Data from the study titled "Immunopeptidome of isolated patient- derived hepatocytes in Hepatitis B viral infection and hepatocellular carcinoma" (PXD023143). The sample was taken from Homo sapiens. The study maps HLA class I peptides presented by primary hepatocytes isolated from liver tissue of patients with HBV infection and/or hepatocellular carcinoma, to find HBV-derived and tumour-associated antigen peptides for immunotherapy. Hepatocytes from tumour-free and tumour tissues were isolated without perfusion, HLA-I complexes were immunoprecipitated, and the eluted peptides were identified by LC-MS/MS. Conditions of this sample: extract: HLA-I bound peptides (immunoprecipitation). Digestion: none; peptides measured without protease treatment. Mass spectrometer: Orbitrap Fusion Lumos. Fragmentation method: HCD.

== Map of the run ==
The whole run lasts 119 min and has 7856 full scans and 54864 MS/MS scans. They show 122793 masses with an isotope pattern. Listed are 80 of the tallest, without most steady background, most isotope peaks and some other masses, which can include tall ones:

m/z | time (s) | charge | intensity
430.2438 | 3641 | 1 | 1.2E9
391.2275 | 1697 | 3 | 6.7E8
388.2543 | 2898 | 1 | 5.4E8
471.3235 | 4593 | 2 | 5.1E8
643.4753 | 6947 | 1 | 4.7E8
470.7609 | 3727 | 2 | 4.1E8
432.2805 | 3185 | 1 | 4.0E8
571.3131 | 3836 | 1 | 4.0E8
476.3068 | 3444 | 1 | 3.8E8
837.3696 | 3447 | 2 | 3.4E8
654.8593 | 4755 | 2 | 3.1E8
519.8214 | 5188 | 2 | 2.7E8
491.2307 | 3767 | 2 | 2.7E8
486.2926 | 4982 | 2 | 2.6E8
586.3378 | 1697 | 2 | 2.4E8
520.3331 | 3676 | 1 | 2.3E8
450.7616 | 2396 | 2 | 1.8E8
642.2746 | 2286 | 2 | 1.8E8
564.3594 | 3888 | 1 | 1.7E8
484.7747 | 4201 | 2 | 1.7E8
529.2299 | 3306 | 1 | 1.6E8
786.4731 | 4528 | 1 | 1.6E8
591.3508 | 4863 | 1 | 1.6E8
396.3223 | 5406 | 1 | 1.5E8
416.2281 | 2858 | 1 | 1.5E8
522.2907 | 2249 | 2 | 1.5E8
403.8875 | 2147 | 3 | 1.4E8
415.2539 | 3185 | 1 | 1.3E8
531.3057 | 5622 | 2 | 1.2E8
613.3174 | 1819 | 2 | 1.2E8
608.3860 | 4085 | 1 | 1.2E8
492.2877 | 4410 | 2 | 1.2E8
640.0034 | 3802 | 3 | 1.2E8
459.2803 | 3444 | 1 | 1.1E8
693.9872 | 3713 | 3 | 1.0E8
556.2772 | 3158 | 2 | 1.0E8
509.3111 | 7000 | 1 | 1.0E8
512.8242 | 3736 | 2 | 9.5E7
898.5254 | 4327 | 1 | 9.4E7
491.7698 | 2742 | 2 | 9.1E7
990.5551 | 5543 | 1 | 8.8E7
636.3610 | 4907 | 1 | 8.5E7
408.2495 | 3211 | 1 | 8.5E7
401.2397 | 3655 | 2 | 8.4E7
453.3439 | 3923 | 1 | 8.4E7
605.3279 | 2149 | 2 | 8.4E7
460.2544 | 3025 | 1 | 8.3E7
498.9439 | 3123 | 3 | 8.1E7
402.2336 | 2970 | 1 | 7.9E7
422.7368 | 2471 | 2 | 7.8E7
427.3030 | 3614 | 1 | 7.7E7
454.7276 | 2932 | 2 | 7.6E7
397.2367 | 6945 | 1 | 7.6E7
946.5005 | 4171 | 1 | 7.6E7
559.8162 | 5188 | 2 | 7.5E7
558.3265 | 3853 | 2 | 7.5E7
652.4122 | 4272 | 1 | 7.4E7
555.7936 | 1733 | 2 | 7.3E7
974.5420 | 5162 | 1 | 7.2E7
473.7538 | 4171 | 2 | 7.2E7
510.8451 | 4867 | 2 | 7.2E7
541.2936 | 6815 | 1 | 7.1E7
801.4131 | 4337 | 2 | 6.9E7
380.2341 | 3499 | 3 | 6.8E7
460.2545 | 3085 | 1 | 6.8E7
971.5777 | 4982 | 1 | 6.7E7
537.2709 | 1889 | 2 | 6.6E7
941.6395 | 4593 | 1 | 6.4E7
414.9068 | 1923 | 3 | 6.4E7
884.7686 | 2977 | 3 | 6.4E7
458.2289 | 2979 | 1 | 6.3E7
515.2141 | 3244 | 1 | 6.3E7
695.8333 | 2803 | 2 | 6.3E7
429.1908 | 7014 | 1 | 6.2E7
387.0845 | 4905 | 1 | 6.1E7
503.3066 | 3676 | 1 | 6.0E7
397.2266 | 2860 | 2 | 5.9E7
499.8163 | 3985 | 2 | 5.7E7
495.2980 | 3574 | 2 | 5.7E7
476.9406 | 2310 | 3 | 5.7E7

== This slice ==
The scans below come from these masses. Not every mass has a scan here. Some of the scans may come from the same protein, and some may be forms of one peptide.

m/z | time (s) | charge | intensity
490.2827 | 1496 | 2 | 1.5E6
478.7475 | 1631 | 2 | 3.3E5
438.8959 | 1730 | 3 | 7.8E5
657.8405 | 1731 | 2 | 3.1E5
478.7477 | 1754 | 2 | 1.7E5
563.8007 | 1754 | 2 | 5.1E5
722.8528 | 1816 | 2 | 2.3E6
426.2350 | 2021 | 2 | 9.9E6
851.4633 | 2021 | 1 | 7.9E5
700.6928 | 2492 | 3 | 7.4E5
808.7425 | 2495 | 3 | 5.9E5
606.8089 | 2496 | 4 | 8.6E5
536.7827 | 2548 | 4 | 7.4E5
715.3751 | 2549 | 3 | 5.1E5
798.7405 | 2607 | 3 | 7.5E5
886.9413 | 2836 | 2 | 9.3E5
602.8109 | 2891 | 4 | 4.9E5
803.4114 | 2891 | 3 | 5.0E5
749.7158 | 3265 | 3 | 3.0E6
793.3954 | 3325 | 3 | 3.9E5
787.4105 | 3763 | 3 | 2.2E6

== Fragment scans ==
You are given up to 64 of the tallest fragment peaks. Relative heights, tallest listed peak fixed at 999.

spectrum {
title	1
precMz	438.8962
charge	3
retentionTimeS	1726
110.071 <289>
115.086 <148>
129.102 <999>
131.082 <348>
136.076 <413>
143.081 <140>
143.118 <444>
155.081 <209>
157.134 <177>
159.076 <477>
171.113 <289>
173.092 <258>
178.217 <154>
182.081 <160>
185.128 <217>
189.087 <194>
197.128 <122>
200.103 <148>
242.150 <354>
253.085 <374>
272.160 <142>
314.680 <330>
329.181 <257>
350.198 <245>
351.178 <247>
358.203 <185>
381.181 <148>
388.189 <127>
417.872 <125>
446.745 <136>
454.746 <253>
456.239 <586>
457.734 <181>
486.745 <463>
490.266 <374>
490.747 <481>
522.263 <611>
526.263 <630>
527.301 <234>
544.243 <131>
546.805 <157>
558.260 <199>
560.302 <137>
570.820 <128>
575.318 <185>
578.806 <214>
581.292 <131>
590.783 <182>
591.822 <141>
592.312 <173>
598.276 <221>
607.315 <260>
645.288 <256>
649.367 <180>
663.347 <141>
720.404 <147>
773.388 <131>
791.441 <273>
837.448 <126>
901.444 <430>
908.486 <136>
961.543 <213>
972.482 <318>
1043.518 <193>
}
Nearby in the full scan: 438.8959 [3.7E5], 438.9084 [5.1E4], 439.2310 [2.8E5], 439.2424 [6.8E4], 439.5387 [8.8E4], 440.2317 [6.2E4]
Assignments: {"253.085": "y2 +M(+15.99)S", "381.181": "y3 +K", "544.243": "y4 +Y", "645.288": "y5 +T", "773.388": "y6 +K", "901.444": "y8 +GA", "972.482": "y9 +A", "486.745": "y9++", "1043.518": "y10 +A", "522.263": "y10++", "578.806": "y11++ +L", "607.315": "y12++ +G", "159.076": "b2 +TG", "272.160": "b3 +L", "189.087": "y2-CH4SO", "581.292": "y5-CH4SO", "837.448": "y8-CH4SO", "908.486": "y9-CH4SO", "454.746": "y9-CH4SO++", "490.266": "y10-CH4SO++", "546.805": "y11-CH4SO++", "575.318": "y12-CH4SO++", "131.082": "a2", "200.103": "internal AAG", "242.150": "internal GLA", "136.076": "Y immonium"}
Peptide call: TGLAAGAKTYKM(+15.99)S (prob. 99%)
Protein: Carbamoyl-phosphate synthase [ammonia], mitochondrial (CPS1, P31327)

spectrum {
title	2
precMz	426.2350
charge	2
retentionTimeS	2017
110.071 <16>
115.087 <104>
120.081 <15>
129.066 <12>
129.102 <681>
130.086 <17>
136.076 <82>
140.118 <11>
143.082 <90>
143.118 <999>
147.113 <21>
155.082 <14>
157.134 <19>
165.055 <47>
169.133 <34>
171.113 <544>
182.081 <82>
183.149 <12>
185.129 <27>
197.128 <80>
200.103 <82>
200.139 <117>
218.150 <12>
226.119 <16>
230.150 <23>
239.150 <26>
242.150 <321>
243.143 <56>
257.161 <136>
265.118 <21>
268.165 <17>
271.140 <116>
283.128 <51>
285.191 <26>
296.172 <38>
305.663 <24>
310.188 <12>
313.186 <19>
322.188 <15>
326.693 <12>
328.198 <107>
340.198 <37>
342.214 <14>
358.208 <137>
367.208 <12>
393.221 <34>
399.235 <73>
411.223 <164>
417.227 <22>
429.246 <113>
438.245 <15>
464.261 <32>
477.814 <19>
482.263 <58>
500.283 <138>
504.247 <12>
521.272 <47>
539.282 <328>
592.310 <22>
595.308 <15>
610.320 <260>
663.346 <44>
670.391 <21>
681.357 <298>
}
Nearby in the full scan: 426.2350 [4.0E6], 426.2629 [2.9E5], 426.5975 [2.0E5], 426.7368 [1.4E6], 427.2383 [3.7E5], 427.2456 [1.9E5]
Assignments: {"182.081": "y1 +Y", "283.128": "y2 +T", "411.223": "y3 +K", "482.263": "y4 +A", "539.282": "y5 +G", "610.320": "y6 +A", "305.663": "y6++", "681.357": "y7 +A", "171.113": "b2 +GL", "242.150": "b3 +A", "313.186": "b4 +A", "670.391": "b8", "265.118": "y2-H2O", "521.272": "y5-H2O", "592.310": "y6-H2O", "663.346": "y7-H2O", "326.693": "b8-H2O++", "143.118": "a2", "285.191": "a4", "417.227": "parent-H2O++", "115.087": "internal AA-CO", "129.066": "internal AG", "143.082": "internal AA", "157.134": "internal LA-CO", "185.129": "internal LA", "200.103": "internal AAG", "200.139": "internal AK", "230.150": "internal KT", "257.161": "internal GAK", "271.140": "internal AAGA", "328.198": "internal AGAK", "358.208": "internal GAKT", "136.076": "Y immonium"}
Peptide call: GLAAGAKTY (prob. 99%)
Protein: Carbamoyl-phosphate synthase [ammonia], mitochondrial (CPS1, P31327)

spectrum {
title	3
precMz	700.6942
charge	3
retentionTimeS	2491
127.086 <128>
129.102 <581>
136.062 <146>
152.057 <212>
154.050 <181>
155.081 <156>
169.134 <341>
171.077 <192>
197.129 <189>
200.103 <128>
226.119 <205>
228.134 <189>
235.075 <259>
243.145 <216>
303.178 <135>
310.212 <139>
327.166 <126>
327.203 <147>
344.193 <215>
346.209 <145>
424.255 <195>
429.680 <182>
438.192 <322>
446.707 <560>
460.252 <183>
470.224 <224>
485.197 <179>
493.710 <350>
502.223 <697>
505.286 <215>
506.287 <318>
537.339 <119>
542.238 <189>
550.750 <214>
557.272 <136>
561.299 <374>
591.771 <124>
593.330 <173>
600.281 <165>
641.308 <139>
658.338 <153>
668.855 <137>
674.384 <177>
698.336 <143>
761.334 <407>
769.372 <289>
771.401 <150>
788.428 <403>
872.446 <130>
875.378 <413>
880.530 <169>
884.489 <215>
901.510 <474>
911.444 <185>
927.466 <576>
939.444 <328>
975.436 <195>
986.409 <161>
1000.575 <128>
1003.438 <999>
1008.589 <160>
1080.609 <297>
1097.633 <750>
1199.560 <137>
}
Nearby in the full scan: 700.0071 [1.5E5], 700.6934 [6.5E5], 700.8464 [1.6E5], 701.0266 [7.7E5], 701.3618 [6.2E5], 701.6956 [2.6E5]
Assignments: {"346.209": "y3 +KQA", "460.252": "y4 +N", "561.299": "y5 +T", "674.384": "y6 +I", "788.428": "y7 +N", "901.510": "y8 +L", "1000.575": "y9 +V", "1097.633": "y10 +P", "235.075": "b2 +SM(+15.99)", "761.334": "b7", "875.378": "b8 +N", "438.192": "b8++", "1003.438": "b9 +Q", "502.223": "b9++", "550.750": "b10++ +P", "1199.560": "b11 +V", "600.281": "b11++", "200.103": "y2-H2O", "771.401": "y7-NH3", "884.489": "y8-NH3", "1080.609": "y10-NH3", "171.077": "b2-CH4SO", "429.680": "b8-NH3++", "939.444": "b9-CH4SO", "986.409": "b9-NH3", "493.710": "b9-NH3++", "542.238": "b10-NH3++", "591.771": "b11-NH3++", "169.134": "internal PV-CO", "197.129": "internal PV", "226.119": "internal QP", "228.134": "internal LN", "243.145": "internal NK", "310.212": "internal PVL", "327.203": "internal VLN", "344.193": "internal TNK", "424.255": "internal PVLN", "537.339": "internal PVLNI"}
Peptide call: SM(+15.99)ANRGQNQPVLNITNKQA (prob. 99%)
Protein: Carbamoyl-phosphate synthase [ammonia], mitochondrial (CPS1, P31327)

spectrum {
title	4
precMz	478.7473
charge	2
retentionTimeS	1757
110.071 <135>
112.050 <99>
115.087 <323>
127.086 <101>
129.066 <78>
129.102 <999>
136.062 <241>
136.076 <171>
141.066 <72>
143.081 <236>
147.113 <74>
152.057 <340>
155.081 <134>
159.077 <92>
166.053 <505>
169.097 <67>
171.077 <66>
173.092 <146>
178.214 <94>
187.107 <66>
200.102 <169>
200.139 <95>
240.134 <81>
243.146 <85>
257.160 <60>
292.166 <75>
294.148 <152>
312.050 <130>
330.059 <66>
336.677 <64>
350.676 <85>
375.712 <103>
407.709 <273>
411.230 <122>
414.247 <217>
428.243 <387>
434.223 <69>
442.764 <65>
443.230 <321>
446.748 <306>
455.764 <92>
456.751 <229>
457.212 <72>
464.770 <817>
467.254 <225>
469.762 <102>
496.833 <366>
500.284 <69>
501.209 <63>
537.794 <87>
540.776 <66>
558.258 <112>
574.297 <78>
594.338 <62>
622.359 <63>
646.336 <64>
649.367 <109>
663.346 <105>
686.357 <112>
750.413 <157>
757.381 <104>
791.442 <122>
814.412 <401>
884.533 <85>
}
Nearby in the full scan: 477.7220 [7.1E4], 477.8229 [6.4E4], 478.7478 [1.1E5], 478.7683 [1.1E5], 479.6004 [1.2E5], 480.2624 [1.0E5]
Assignments: {"166.053": "y1 +M(+15.99)", "294.148": "y2 +K", "457.212": "y3 +Y", "558.258": "y4 +T", "686.357": "y5 +K", "814.412": "y7 +GA", "407.709": "y7++", "443.230": "y8++ +A", "143.081": "b2 +AA", "200.102": "b3 +G", "500.284": "b6 +AKT", "663.346": "b7 +Y", "791.442": "b8 +K", "622.359": "y5-CH4SO", "750.413": "y7-CH4SO", "375.712": "y7-CH4SO++", "411.230": "y8-CH4SO++", "434.223": "y8-H2O++", "115.087": "a2", "446.748": "parent-CH4SO++", "257.160": "internal GAK", "136.076": "Y immonium"}
Peptide call: AAGAKTYKM(+15.99) (prob. 99%)
Protein: Carbamoyl-phosphate synthase [ammonia], mitochondrial (CPS1, P31327)

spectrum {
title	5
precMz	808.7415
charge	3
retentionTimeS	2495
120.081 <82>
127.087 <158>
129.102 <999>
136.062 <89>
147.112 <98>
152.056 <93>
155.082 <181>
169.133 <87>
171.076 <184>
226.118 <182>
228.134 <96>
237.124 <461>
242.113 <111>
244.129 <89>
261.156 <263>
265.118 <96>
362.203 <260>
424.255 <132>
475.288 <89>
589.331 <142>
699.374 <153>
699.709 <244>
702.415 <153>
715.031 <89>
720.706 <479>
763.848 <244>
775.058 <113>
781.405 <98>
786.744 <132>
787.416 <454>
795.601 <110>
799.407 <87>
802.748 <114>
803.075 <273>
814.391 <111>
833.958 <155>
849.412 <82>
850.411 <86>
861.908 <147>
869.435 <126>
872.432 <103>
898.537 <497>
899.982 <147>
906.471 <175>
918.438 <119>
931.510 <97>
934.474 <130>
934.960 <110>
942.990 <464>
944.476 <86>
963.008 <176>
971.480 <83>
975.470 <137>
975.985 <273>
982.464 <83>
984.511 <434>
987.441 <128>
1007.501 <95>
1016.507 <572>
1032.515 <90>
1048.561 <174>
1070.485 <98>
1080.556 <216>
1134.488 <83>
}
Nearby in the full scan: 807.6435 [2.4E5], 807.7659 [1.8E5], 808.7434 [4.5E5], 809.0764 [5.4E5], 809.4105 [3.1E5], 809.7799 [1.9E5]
Assignments: {"147.112": "y1 +K", "261.156": "y2 +N", "362.203": "y3 +T", "475.288": "y4 +I", "589.331": "y5 +N", "702.415": "y6 +L", "898.537": "y8 +PV", "833.958": "y15++", "942.990": "y17++ +SM", "1016.507": "y18++ +M(+15.99)", "1080.556": "y19++ +K", "720.706": "y19+++", "775.058": "y20+++ +Y", "265.118": "b2 +TY", "763.848": "b13++", "861.908": "b15++ +PV", "975.470": "b17++ +LN", "129.102": "y1-H2O", "244.129": "y2-NH3", "934.474": "y17-NH3++", "984.511": "y18-CH4SO++", "1007.501": "y18-H2O++", "1048.561": "y19-CH4SO++", "237.124": "a2", "803.075": "parent-NH3+++", "226.118": "internal QP", "228.134": "internal LN", "424.255": "internal PVLN"}
Peptide call: TYKM(+15.99)SMANRGQNQPVLNITNK (prob. 95%)
Protein: Carbamoyl-phosphate synthase [ammonia], mitochondrial (CPS1, P31327)

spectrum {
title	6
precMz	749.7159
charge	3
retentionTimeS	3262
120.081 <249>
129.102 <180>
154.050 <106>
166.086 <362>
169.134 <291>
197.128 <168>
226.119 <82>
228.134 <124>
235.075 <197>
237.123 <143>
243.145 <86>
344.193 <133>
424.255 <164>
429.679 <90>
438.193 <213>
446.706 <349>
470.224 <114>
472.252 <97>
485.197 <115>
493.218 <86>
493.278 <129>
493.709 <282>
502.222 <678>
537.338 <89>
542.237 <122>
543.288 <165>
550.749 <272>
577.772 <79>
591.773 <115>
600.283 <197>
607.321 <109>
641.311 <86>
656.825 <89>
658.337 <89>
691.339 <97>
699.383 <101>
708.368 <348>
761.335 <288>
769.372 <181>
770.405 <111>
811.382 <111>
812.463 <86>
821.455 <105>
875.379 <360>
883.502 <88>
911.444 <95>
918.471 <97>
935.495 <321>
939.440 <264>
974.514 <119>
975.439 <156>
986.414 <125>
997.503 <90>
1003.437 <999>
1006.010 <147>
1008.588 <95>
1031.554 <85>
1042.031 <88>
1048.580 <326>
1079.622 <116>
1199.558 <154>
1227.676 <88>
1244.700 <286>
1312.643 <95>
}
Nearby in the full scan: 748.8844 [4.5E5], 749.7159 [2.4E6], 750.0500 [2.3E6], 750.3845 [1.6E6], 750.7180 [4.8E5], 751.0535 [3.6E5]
Compared with scan 3, the neutral mass is about 147.07 Da heavier. The peaks in common include that scan's b7, b8, b8++, b9, b9++, b10++, b11 and b11++. Moved by the same mass: scan 3's y3 to 493.278 (y4 here), y4 to 607.321 (y5 here), y5 to 708.368 (y6 here), y6 to 821.455 (y7 here), y7 to 935.495 (y8 here).
Assignments: {"166.086": "y1 +F", "237.123": "y2 +A", "493.278": "y4 +KQ", "607.321": "y5 +N", "708.368": "y6 +T", "821.455": "y7 +I", "935.495": "y8 +N", "1048.580": "y9 +L", "1244.700": "y11 +PV", "235.075": "b2 +SM(+15.99)", "761.335": "b7", "875.379": "b8 +N", "438.193": "b8++", "1003.437": "b9 +Q", "502.222": "b9++", "550.749": "b10++ +P", "1199.558": "b11 +V", "600.283": "b11++", "1312.643": "b12 +L", "656.825": "b12++", "1006.010": "b18++", "691.339": "y6-NH3", "918.471": "y8-NH3", "1031.554": "y9-NH3", "1227.676": "y11-NH3", "811.382": "b8-CH4SO", "429.679": "b8-NH3++", "939.440": "b9-CH4SO", "986.414": "b9-NH3", "493.218": "b9-H2O++", "493.709": "b9-NH3++", "542.237": "b10-NH3++", "591.773": "b11-NH3++", "997.503": "b18-NH3++", "975.439": "a9", "169.134": "internal PV-CO", "197.128": "internal PV", "226.119": "internal QP", "228.134": "internal LN", "243.145": "internal NK", "344.193": "internal TNK", "424.255": "internal PVLN", "472.252": "internal TNKQ", "537.338": "internal PVLNI", "120.081": "F immonium"}
Peptide call: SM(+15.99)ANRGQNQPVLNITNKQAF (prob. 99%)
Protein: Carbamoyl-phosphate synthase [ammonia], mitochondrial (CPS1, P31327)

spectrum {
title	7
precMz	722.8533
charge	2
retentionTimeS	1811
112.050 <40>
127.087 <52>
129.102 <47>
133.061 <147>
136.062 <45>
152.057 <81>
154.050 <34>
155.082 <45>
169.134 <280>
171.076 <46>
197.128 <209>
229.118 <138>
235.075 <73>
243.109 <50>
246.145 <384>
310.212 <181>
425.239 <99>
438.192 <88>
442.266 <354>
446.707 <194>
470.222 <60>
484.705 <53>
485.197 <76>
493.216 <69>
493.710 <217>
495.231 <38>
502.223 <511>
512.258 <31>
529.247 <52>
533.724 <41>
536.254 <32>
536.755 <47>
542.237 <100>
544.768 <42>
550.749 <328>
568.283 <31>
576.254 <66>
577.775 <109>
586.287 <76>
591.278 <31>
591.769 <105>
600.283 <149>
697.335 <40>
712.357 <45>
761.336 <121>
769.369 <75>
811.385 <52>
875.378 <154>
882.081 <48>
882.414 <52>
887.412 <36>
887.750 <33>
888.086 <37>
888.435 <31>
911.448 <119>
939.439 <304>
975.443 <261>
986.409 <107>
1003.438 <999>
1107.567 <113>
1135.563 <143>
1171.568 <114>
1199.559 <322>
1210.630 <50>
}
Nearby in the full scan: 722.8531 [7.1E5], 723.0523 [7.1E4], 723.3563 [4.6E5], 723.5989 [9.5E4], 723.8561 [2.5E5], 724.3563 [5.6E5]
Against scan 3, this peptide measures about 655.37 Da lighter. Recurring here: scan 3's b7, b8, b8++, b9, b9++, b10++, b11 and b11++. Shifted by that mass: that scan's y7 to 133.061 (y1 here), y8 to 246.145 (y2 here), y10 to 442.266 (y4 here).
Assignments: {"133.061": "y1 +N", "246.145": "y2 +L", "442.266": "y4 +PV", "1210.630": "y11", "235.075": "b2 +SM(+15.99)", "576.254": "b5 +ANR", "761.336": "b7 +GQ", "875.378": "b8 +N", "438.192": "b8++", "1003.438": "b9 +Q", "502.223": "b9++", "550.749": "b10++ +P", "1199.559": "b11 +V", "600.283": "b11++", "229.118": "y2-NH3", "425.239": "y4-NH3", "171.076": "b2-CH4SO", "512.258": "b5-CH4SO", "697.335": "b7-CH4SO", "811.385": "b8-CH4SO", "939.439": "b9-CH4SO", "986.409": "b9-NH3", "493.216": "b9-H2O++", "493.710": "b9-NH3++", "542.237": "b10-NH3++", "1135.563": "b11-CH4SO", "591.278": "b11-H2O++", "591.769": "b11-NH3++", "975.443": "a9", "1171.568": "a11", "169.134": "internal PV-CO", "197.128": "internal PV", "243.109": "internal QN", "310.212": "internal PVL"}
Peptide call: SM(+15.99)ANRGQNQPVLN (prob. 99%)
Protein: Carbamoyl-phosphate synthase [ammonia], mitochondrial (CPS1, P31327)

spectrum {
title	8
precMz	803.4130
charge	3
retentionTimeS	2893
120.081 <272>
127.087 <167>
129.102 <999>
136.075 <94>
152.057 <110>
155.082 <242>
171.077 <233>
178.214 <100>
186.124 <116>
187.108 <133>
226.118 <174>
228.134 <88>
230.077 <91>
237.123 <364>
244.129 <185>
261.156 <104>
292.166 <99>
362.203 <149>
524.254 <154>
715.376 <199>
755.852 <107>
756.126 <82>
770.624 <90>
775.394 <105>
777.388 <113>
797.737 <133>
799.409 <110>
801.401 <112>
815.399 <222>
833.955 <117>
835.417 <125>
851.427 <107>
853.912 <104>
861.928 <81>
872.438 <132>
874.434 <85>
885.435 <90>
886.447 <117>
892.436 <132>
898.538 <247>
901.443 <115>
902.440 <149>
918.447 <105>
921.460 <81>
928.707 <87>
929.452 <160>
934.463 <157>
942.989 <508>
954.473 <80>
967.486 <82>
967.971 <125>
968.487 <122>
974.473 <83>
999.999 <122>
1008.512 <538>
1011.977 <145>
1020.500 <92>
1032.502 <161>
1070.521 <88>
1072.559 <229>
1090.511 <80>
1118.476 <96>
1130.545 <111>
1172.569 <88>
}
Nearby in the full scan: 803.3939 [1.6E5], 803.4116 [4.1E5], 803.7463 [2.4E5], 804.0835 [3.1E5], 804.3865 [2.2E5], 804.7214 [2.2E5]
Compared with scan 5, this peptide measures about 15.99 Da lighter. Recurring here: that scan's y2, y3, y8, y15++ and y17++. Shifted by that mass, divided by the ion's charge: scan 5's b13++ to 755.852, b15++ to 853.912, b17++ to 967.486, y18++ to 1008.512, y19++ to 1072.559.
Assignments: {"261.156": "y2 +NK", "362.203": "y3 +T", "898.538": "y8", "833.955": "y15++", "942.989": "y17++ +SM", "1008.512": "y18++ +M", "1072.559": "y19++ +K", "715.376": "y19+++", "524.254": "b4", "755.852": "b13++", "853.912": "b15++ +PV", "967.486": "b17++ +LN", "129.102": "y1-H2O", "244.129": "y2-NH3", "999.999": "y18-NH3++", "901.443": "b16-H2O++", "237.123": "a2", "797.737": "parent-NH3+++", "136.075": "Y immonium"}
Peptide call: TYKMSMANRGQNQPVLNITNK (prob. 90%)
Protein: Carbamoyl-phosphate synthase [ammonia], mitochondrial (CPS1, P31327)

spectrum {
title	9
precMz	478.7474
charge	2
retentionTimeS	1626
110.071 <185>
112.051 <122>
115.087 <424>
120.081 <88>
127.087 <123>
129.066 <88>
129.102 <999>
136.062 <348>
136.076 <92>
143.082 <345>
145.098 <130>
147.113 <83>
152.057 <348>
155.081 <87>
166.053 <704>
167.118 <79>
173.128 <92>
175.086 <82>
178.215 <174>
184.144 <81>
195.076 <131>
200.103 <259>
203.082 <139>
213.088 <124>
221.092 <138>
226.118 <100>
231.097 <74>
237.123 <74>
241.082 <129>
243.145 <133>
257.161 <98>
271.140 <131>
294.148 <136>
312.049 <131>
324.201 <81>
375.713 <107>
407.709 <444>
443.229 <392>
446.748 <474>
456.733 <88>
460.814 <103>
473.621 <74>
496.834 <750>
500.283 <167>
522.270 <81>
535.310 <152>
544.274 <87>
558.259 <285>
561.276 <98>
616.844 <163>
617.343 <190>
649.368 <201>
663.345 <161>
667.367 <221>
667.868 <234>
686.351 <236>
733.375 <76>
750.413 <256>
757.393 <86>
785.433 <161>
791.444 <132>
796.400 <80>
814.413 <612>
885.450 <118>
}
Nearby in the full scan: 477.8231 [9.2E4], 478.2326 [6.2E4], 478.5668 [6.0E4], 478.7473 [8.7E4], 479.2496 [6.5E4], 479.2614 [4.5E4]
Same precursor as scan 4, but 2 min earlier. Recurring here: that scan's b8, y1, y2, y4, y5, y7, y7++ and y8++.
Assignments: {"166.053": "y1 +M(+15.99)", "294.148": "y2 +K", "558.259": "y4 +TY", "686.351": "y5 +K", "757.393": "y6 +A", "814.413": "y7 +G", "407.709": "y7++", "885.450": "y8 +A", "443.229": "y8++", "143.082": "b2 +AA", "200.103": "b3 +G", "271.140": "b4 +A", "500.283": "b6 +KT", "663.345": "b7 +Y", "791.444": "b8 +K", "750.413": "y7-CH4SO", "796.400": "y7-H2O", "375.713": "y7-CH4SO++", "115.087": "a2", "243.145": "a4", "446.748": "parent-CH4SO++", "257.161": "internal GAK", "136.076": "Y immonium"}
Peptide call: AAGAKTYKM(+15.99) (prob. 99%)
Protein: Carbamoyl-phosphate synthase [ammonia], mitochondrial (CPS1, P31327)

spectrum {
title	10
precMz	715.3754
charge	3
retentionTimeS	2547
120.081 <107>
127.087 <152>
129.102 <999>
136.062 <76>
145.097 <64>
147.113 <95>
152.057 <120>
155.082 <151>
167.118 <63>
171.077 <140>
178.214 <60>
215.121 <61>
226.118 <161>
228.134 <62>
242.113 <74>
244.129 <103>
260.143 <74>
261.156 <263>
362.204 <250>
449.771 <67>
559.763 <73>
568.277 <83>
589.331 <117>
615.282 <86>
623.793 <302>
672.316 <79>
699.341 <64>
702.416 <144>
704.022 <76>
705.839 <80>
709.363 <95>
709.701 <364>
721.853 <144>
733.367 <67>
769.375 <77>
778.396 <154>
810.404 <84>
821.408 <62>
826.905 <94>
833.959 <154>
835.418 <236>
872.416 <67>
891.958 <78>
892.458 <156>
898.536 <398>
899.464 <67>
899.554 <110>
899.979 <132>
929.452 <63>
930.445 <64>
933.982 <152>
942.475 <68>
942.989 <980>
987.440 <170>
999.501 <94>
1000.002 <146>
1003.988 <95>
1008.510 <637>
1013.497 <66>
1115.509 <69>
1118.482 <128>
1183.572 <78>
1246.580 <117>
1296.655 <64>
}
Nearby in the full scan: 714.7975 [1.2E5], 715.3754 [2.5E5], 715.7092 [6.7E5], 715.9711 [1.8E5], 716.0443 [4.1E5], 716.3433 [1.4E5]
Against scan 8, this peptide measures about 264.11 Da lighter. Shared peaks include scan 8's y2, y3, y8, y15++, y17++ and y18++. Moved by the same mass, divided by the ion's charge: scan 8's b4 to 260.143 (b2 here), b13++ to 623.793 (b11++ here), b15++ to 721.853 (b13++ here), b17++ to 835.418 (b15++ here).
Assignments: {"147.113": "y1 +K", "261.156": "y2 +N", "362.204": "y3 +T", "589.331": "y5 +NI", "702.416": "y6 +L", "898.536": "y8 +PV", "449.771": "y8++", "833.959": "y15++", "942.989": "y17++ +SM", "1008.510": "y18++ +M", "260.143": "b2 +KM", "559.763": "b10++", "1246.580": "b11 +Q", "623.793": "b11++", "672.316": "b12++ +P", "721.853": "b13++ +V", "778.396": "b14++ +L", "835.418": "b15++ +N", "891.958": "b16++ +I", "942.475": "b17++ +T", "999.501": "b18++ +N", "129.102": "y1-H2O", "244.129": "y2-NH3", "1000.002": "y18-NH3++", "615.282": "b11-NH3++", "826.905": "b15-NH3++", "709.701": "parent-NH3+++", "226.118": "internal QP", "228.134": "internal LN", "892.458": "b16++ M+1"}
Peptide call: KMSMANRGQNQPVLNITNK (prob. 99%)
Protein: Carbamoyl-phosphate synthase [ammonia], mitochondrial (CPS1, P31327)

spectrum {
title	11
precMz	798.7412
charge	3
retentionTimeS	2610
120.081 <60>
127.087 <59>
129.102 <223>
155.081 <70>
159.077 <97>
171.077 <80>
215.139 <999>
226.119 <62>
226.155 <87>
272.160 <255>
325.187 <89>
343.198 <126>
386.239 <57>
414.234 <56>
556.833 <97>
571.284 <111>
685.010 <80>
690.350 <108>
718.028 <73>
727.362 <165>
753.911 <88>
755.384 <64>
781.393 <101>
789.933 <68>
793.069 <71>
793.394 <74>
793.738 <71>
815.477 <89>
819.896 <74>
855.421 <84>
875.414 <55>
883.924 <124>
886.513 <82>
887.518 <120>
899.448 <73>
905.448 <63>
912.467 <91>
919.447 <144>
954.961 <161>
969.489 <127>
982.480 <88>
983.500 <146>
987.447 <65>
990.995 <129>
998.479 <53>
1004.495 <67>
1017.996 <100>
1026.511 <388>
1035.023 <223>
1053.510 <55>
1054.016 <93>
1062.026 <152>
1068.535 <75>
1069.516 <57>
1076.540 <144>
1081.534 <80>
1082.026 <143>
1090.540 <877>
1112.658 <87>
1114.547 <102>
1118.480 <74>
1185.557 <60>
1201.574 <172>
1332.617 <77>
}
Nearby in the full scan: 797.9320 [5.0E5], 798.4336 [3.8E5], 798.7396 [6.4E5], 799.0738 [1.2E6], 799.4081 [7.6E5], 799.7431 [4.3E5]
Compared with scan 1, the neutral mass is about 1079.54 Da heavier. The peaks in common include scan 1's b2 and b3. Moved by the same mass, divided by the ion's charge: scan 1's y2 to 1332.617 (y12 here), y10++ to 1062.026 (y20++ here).
Assignments: {"215.139": "y2 +PV", "912.467": "y8", "983.500": "y9 +A", "1114.547": "y10 +M", "1201.574": "y11 +S", "1332.617": "y12 +M", "990.995": "y18++", "1062.026": "y20++ +AA", "159.077": "b2 +TG", "272.160": "b3 +L", "343.198": "b4 +A", "414.234": "b5 +A", "969.489": "b19++", "1026.511": "b20++ +N", "1090.540": "b21++ +Q", "781.393": "y7-NH3", "982.480": "y18-NH3++", "1053.510": "y20-NH3++", "325.187": "b4-H2O", "1017.996": "b20-NH3++", "1081.534": "b21-H2O++", "1082.026": "b21-NH3++", "386.239": "a5", "793.069": "parent-NH3+++", "226.119": "internal QP", "1054.016": "y20-NH3++ M+1"}
Peptide call: TGLAAGAKTYKMSMANRGQNQPV (prob. 99%)
Protein: Carbamoyl-phosphate synthase [ammonia], mitochondrial (CPS1, P31327)

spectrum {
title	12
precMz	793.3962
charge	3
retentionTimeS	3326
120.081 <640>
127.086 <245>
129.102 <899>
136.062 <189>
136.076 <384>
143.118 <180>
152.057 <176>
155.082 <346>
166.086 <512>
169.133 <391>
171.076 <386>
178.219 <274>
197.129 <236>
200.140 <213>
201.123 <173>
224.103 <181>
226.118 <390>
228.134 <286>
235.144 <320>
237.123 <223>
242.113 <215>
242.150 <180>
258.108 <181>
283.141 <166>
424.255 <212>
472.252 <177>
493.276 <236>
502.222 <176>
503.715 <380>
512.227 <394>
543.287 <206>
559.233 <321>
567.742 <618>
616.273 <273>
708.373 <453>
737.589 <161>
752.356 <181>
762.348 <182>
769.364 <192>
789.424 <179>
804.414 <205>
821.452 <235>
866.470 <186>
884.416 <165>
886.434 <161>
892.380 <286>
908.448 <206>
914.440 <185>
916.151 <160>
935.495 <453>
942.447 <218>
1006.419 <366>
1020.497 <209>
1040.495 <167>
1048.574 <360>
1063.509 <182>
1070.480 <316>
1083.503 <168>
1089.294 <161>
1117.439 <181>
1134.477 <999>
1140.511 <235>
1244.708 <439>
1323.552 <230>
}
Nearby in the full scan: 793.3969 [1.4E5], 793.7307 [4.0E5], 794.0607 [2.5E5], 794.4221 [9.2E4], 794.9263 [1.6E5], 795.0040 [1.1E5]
Relative to scan 6, this peptide measures about 131.04 Da heavier. The peaks in common include that scan's y1, y2, y4, y6, y7, y8, y9 and y11. Moved by the same mass, divided by the ion's charge: scan 6's b7 to 892.380 (b8 here), b8 to 1006.419 (b9 here), b8++ to 503.715 (b9++ here), b9 to 1134.477 (b10 here), b9++ to 567.742 (b10++ here).
Assignments: {"166.086": "y1 +F", "237.123": "y2 +A", "493.276": "y4 +KQ", "708.373": "y6 +TN", "821.452": "y7 +I", "935.495": "y8 +N", "1048.574": "y9 +L", "1244.708": "y11 +PV", "892.380": "b8", "1006.419": "b9 +N", "503.715": "b9++", "1134.477": "b10 +Q", "567.742": "b10++", "616.273": "b11++ +P", "886.434": "b16++", "1070.480": "b10-CH4SO", "1117.439": "b10-NH3", "559.233": "b10-NH3++", "169.133": "internal PV-CO", "197.129": "internal PV", "200.140": "internal LN-CO", "226.118": "internal QP", "228.134": "internal LN", "424.255": "internal PVLN", "472.252": "internal TNKQ", "120.081": "F immonium"}
Peptide call: MSM(+15.99)ANRGQNQPVLNITNKQAF (prob. 65%); else M(+15.99)SMANRGQNQPVLNITNKQAF (prob. 30%)
Protein: Carbamoyl-phosphate synthase [ammonia], mitochondrial (CPS1, P31327)

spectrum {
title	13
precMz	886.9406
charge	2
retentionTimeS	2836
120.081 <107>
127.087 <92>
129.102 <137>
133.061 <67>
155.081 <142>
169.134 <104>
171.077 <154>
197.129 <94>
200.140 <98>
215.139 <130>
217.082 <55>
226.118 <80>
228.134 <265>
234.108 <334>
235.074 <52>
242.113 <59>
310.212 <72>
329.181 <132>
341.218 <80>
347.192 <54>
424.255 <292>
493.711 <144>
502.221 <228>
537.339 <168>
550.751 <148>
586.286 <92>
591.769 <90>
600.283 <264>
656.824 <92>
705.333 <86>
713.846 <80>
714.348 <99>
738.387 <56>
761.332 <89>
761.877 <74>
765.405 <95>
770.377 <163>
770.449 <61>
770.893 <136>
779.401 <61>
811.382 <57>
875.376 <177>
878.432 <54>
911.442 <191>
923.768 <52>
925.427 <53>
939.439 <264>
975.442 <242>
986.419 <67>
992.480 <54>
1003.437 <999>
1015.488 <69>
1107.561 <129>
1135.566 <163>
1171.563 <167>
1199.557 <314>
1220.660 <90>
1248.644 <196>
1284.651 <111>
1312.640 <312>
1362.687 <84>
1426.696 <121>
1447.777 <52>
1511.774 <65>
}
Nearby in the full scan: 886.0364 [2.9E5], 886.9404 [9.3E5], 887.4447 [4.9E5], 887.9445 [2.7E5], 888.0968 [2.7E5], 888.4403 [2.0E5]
Against scan 3, the neutral mass is about 327.19 Da lighter. The peaks in common include scan 3's b2, b7, b8, b9, b9++, b10++, b11 and b11++. Shifted by that mass: that scan's y4 to 133.061 (y1 here), y5 to 234.108 (y2 here), y6 to 347.192 (y3 here).
Assignments: {"133.061": "y1 +N", "234.108": "y2 +T", "347.192": "y3 +I", "235.074": "b2 +SM(+15.99)", "761.332": "b7", "875.376": "b8 +N", "1003.437": "b9 +Q", "502.221": "b9++", "550.751": "b10++ +P", "1199.557": "b11 +V", "600.283": "b11++", "1312.640": "b12 +L", "656.824": "b12++", "1426.696": "b13 +N", "713.846": "b13++", "217.082": "y2-NH3", "329.181": "y3-H2O", "171.077": "b2-CH4SO", "242.113": "b3-CH4SO", "811.382": "b8-CH4SO", "939.439": "b9-CH4SO", "986.419": "b9-NH3", "493.711": "b9-NH3++", "1135.566": "b11-CH4SO", "591.769": "b11-NH3++", "1248.644": "b12-CH4SO", "1362.687": "b13-CH4SO", "705.333": "b13-NH3++", "761.877": "b14-NH3++", "975.442": "a9", "1171.563": "a11", "1284.651": "a12", "878.432": "parent-NH3++", "169.134": "internal PV-CO", "197.129": "internal PV", "200.140": "internal LN-CO", "215.139": "internal IT", "226.118": "internal QP", "228.134": "internal LN", "310.212": "internal PVL", "341.218": "internal LNI", "424.255": "internal PVLN", "537.339": "internal PVLNI", "714.348": "b13++ M+1"}
Peptide call: SM(+15.99)ANRGQNQPVLNITN (prob. 99%)
Protein: Carbamoyl-phosphate synthase [ammonia], mitochondrial (CPS1, P31327)

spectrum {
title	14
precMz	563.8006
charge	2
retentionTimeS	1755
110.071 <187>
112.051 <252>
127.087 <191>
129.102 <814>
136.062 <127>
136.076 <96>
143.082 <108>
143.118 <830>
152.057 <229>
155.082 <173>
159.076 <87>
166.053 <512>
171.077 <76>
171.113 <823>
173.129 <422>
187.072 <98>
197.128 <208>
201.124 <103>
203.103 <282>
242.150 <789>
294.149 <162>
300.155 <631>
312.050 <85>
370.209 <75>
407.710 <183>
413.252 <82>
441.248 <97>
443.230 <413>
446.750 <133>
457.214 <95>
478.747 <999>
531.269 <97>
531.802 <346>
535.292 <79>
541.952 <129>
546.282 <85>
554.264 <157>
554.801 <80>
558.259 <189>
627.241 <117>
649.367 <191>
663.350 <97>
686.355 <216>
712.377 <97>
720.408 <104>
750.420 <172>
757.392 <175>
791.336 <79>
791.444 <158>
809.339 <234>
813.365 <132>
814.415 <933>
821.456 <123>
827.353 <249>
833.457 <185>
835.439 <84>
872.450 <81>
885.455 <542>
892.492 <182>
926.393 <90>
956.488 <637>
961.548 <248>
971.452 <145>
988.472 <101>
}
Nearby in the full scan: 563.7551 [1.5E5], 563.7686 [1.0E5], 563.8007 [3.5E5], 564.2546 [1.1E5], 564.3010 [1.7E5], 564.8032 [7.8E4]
Against scan 9, the neutral mass is about 170.11 Da heavier. Recurring here: that scan's y2, y4, y5, y6, y7, y7++, y8 and y8++. Moved by the same mass: scan 9's b3 to 370.209 (b5 here), b4 to 441.248 (b6 here), b7 to 833.457 (b9 here), b8 to 961.548 (b10 here).
Assignments: {"166.053": "y1 +M(+15.99)", "294.149": "y2 +K", "457.214": "y3 +Y", "558.259": "y4 +T", "686.355": "y5 +K", "757.392": "y6 +A", "814.415": "y7 +G", "407.710": "y7++", "885.455": "y8 +A", "443.230": "y8++", "956.488": "y9 +A", "478.747": "y9++", "535.292": "y10++ +L", "171.113": "b2 +GL", "242.150": "b3 +A", "370.209": "b5 +AG", "441.248": "b6 +A", "833.457": "b9 +KTY", "961.548": "b10 +K", "750.420": "y7-CH4SO", "821.456": "y8-CH4SO", "892.492": "y9-CH4SO", "446.750": "y9-CH4SO++", "143.118": "a2", "413.252": "a6", "531.802": "parent-CH4SO++", "554.801": "parent-H2O++", "143.082": "internal AA", "136.076": "Y immonium"}
Peptide call: GLAAGAKTYKM(+15.99) (prob. 99%)
Protein: Carbamoyl-phosphate synthase [ammonia], mitochondrial (CPS1, P31327)

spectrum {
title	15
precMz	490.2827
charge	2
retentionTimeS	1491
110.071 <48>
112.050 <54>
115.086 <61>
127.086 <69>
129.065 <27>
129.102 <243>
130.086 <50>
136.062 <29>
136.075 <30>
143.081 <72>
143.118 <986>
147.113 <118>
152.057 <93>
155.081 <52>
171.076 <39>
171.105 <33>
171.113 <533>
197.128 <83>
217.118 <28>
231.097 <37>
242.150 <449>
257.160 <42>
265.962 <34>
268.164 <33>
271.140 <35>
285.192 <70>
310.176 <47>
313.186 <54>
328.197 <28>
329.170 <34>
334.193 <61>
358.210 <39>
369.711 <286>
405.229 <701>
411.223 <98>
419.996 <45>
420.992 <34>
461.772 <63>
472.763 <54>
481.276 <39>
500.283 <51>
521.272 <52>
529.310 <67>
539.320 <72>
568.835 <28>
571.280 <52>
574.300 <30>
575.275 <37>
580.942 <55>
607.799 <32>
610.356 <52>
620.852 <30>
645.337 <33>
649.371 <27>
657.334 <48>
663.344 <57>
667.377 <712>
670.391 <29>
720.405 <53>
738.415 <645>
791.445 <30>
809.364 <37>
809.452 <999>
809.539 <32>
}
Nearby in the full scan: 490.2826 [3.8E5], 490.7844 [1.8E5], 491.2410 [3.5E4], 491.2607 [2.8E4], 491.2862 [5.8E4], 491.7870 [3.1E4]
Against scan 2, this peptide measures about 128.10 Da heavier. The peaks in common include scan 2's b2, b3, b4 and b8. Moved by the same mass: scan 2's y1 to 310.176 (y2 here), y2 to 411.223 (y3 here), y3 to 539.320 (y4 here), y4 to 610.356 (y5 here), y5 to 667.377 (y6 here).
Assignments: {"147.113": "y1 +K", "310.176": "y2 +Y", "411.223": "y3 +T", "539.320": "y4 +K", "610.356": "y5 +A", "667.377": "y6 +G", "334.193": "y6++", "738.415": "y7 +A", "369.711": "y7++", "809.452": "y8 +A", "405.229": "y8++", "461.772": "y9++ +L", "171.113": "b2 +GL", "242.150": "b3 +A", "313.186": "b4 +A", "670.391": "b8", "129.102": "y1-H2O", "130.086": "y1-NH3", "649.371": "y6-H2O", "720.405": "y7-H2O", "791.445": "y8-H2O", "143.118": "a2", "285.192": "a4", "481.276": "parent-H2O++", "115.086": "internal AA-CO", "129.065": "internal AG", "143.081": "internal AA", "257.160": "internal GAK", "271.140": "internal AAGA", "328.197": "internal AGAK", "358.210": "internal GAKT", "136.075": "Y immonium"}
Peptide call: GLAAGAKTYK (prob. 99%)
Protein: Carbamoyl-phosphate synthase [ammonia], mitochondrial (CPS1, P31327)

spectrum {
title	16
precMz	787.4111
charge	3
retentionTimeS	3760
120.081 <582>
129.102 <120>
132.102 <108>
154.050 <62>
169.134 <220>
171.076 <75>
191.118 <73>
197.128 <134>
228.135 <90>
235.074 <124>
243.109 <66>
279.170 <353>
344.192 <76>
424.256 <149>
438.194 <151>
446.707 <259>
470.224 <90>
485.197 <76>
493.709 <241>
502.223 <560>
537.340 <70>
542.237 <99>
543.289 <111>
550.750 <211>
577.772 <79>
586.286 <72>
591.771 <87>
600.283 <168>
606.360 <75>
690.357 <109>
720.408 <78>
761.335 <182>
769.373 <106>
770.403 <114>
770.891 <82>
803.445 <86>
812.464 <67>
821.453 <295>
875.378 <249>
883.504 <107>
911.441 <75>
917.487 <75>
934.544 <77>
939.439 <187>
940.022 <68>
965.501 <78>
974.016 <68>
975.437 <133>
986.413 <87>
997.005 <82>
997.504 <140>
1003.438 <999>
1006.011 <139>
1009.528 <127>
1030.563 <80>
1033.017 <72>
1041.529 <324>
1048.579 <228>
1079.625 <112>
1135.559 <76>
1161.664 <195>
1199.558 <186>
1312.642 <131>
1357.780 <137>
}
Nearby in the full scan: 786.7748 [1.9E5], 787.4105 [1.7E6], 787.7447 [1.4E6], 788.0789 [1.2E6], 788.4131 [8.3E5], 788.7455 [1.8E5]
Relative to scan 6, this peptide measures about 113.09 Da heavier. Recurring here: that scan's b8++, b9, b9++, b10++, b11, b11++, b12 and b18++. Shifted by that mass: that scan's y1 to 279.170 (y2 here), y4 to 606.360 (y5 here), y5 to 720.408 (y6 here), y6 to 821.453 (y7 here), y7 to 934.544 (y8 here).
Assignments: {"132.102": "y1 +I", "279.170": "y2 +F", "606.360": "y5 +KQA", "720.408": "y6 +N", "821.453": "y7 +T", "934.544": "y8 +I", "1048.579": "y9 +N", "1161.664": "y10 +L", "1357.780": "y12 +PV", "235.074": "b2 +SM(+15.99)", "761.335": "b7", "875.378": "b8 +N", "438.194": "b8++", "1003.438": "b9 +Q", "502.223": "b9++", "550.750": "b10++ +P", "1199.558": "b11 +V", "600.283": "b11++", "1312.642": "b12 +L", "1006.011": "b18++", "1041.529": "b19++ +A", "803.445": "y7-H2O", "1030.563": "y9-H2O", "171.076": "b2-CH4SO", "939.439": "b9-CH4SO", "986.413": "b9-NH3", "493.709": "b9-NH3++", "542.237": "b10-NH3++", "1135.559": "b11-CH4SO", "591.771": "b11-NH3++", "997.005": "b18-H2O++", "997.504": "b18-NH3++", "1033.017": "b19-NH3++", "975.437": "a9", "169.134": "internal PV-CO", "197.128": "internal PV", "228.135": "internal LN", "243.109": "internal QN", "344.192": "internal TNK", "424.256": "internal PVLN", "537.340": "internal PVLNI", "120.081": "F immonium"}
Peptide call: SM(+15.99)ANRGQNQPVLNITNKQAFI (prob. 99%)
Protein: Carbamoyl-phosphate synthase [ammonia], mitochondrial (CPS1, P31327)

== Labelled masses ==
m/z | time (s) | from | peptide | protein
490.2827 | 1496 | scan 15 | GLAAGAKTYK | CPS1
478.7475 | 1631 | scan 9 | AAGAKTYKM(+15.99) | CPS1
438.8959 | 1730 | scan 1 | TGLAAGAKTYKM(+15.99)S | CPS1
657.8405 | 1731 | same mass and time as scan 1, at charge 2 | TGLAAGAKTYKM(+15.99)S | CPS1
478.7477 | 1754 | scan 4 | AAGAKTYKM(+15.99) | CPS1
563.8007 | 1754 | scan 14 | GLAAGAKTYKM(+15.99) | CPS1
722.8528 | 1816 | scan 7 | SM(+15.99)ANRGQNQPVLN | CPS1
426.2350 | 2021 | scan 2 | GLAAGAKTY | CPS1
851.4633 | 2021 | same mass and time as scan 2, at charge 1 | GLAAGAKTY | CPS1
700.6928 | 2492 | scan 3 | SM(+15.99)ANRGQNQPVLNITNKQA | CPS1
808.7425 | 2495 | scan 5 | TYKM(+15.99)SMANRGQNQPVLNITNK | CPS1
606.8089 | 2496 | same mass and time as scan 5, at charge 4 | TYKM(+15.99)SMANRGQNQPVLNITNK | CPS1
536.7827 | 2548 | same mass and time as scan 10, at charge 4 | KMSMANRGQNQPVLNITNK | CPS1
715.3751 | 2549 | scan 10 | KMSMANRGQNQPVLNITNK | CPS1
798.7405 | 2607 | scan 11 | TGLAAGAKTYKMSMANRGQNQPV | CPS1
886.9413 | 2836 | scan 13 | SM(+15.99)ANRGQNQPVLNITN | CPS1
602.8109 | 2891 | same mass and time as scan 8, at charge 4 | TYKMSMANRGQNQPVLNITNK | CPS1
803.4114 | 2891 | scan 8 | TYKMSMANRGQNQPVLNITNK | CPS1
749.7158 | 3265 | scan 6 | SM(+15.99)ANRGQNQPVLNITNKQAF | CPS1
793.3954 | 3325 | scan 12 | MSM(+15.99)ANRGQNQPVLNITNKQAF (site uncertain) | CPS1
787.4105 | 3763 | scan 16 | SM(+15.99)ANRGQNQPVLNITNKQAFI | CPS1

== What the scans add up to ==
- Scans 1, 2, 3, 4, 5, 6, 7, 8, 9, 10, 11, 12, 13, 14, 15 and 16: 14 peptides of Carbamoyl-phosphate synthase [ammonia], mitochondrial (CPS1, P31327). These scans cover residues 300-332 of its 1500 residues.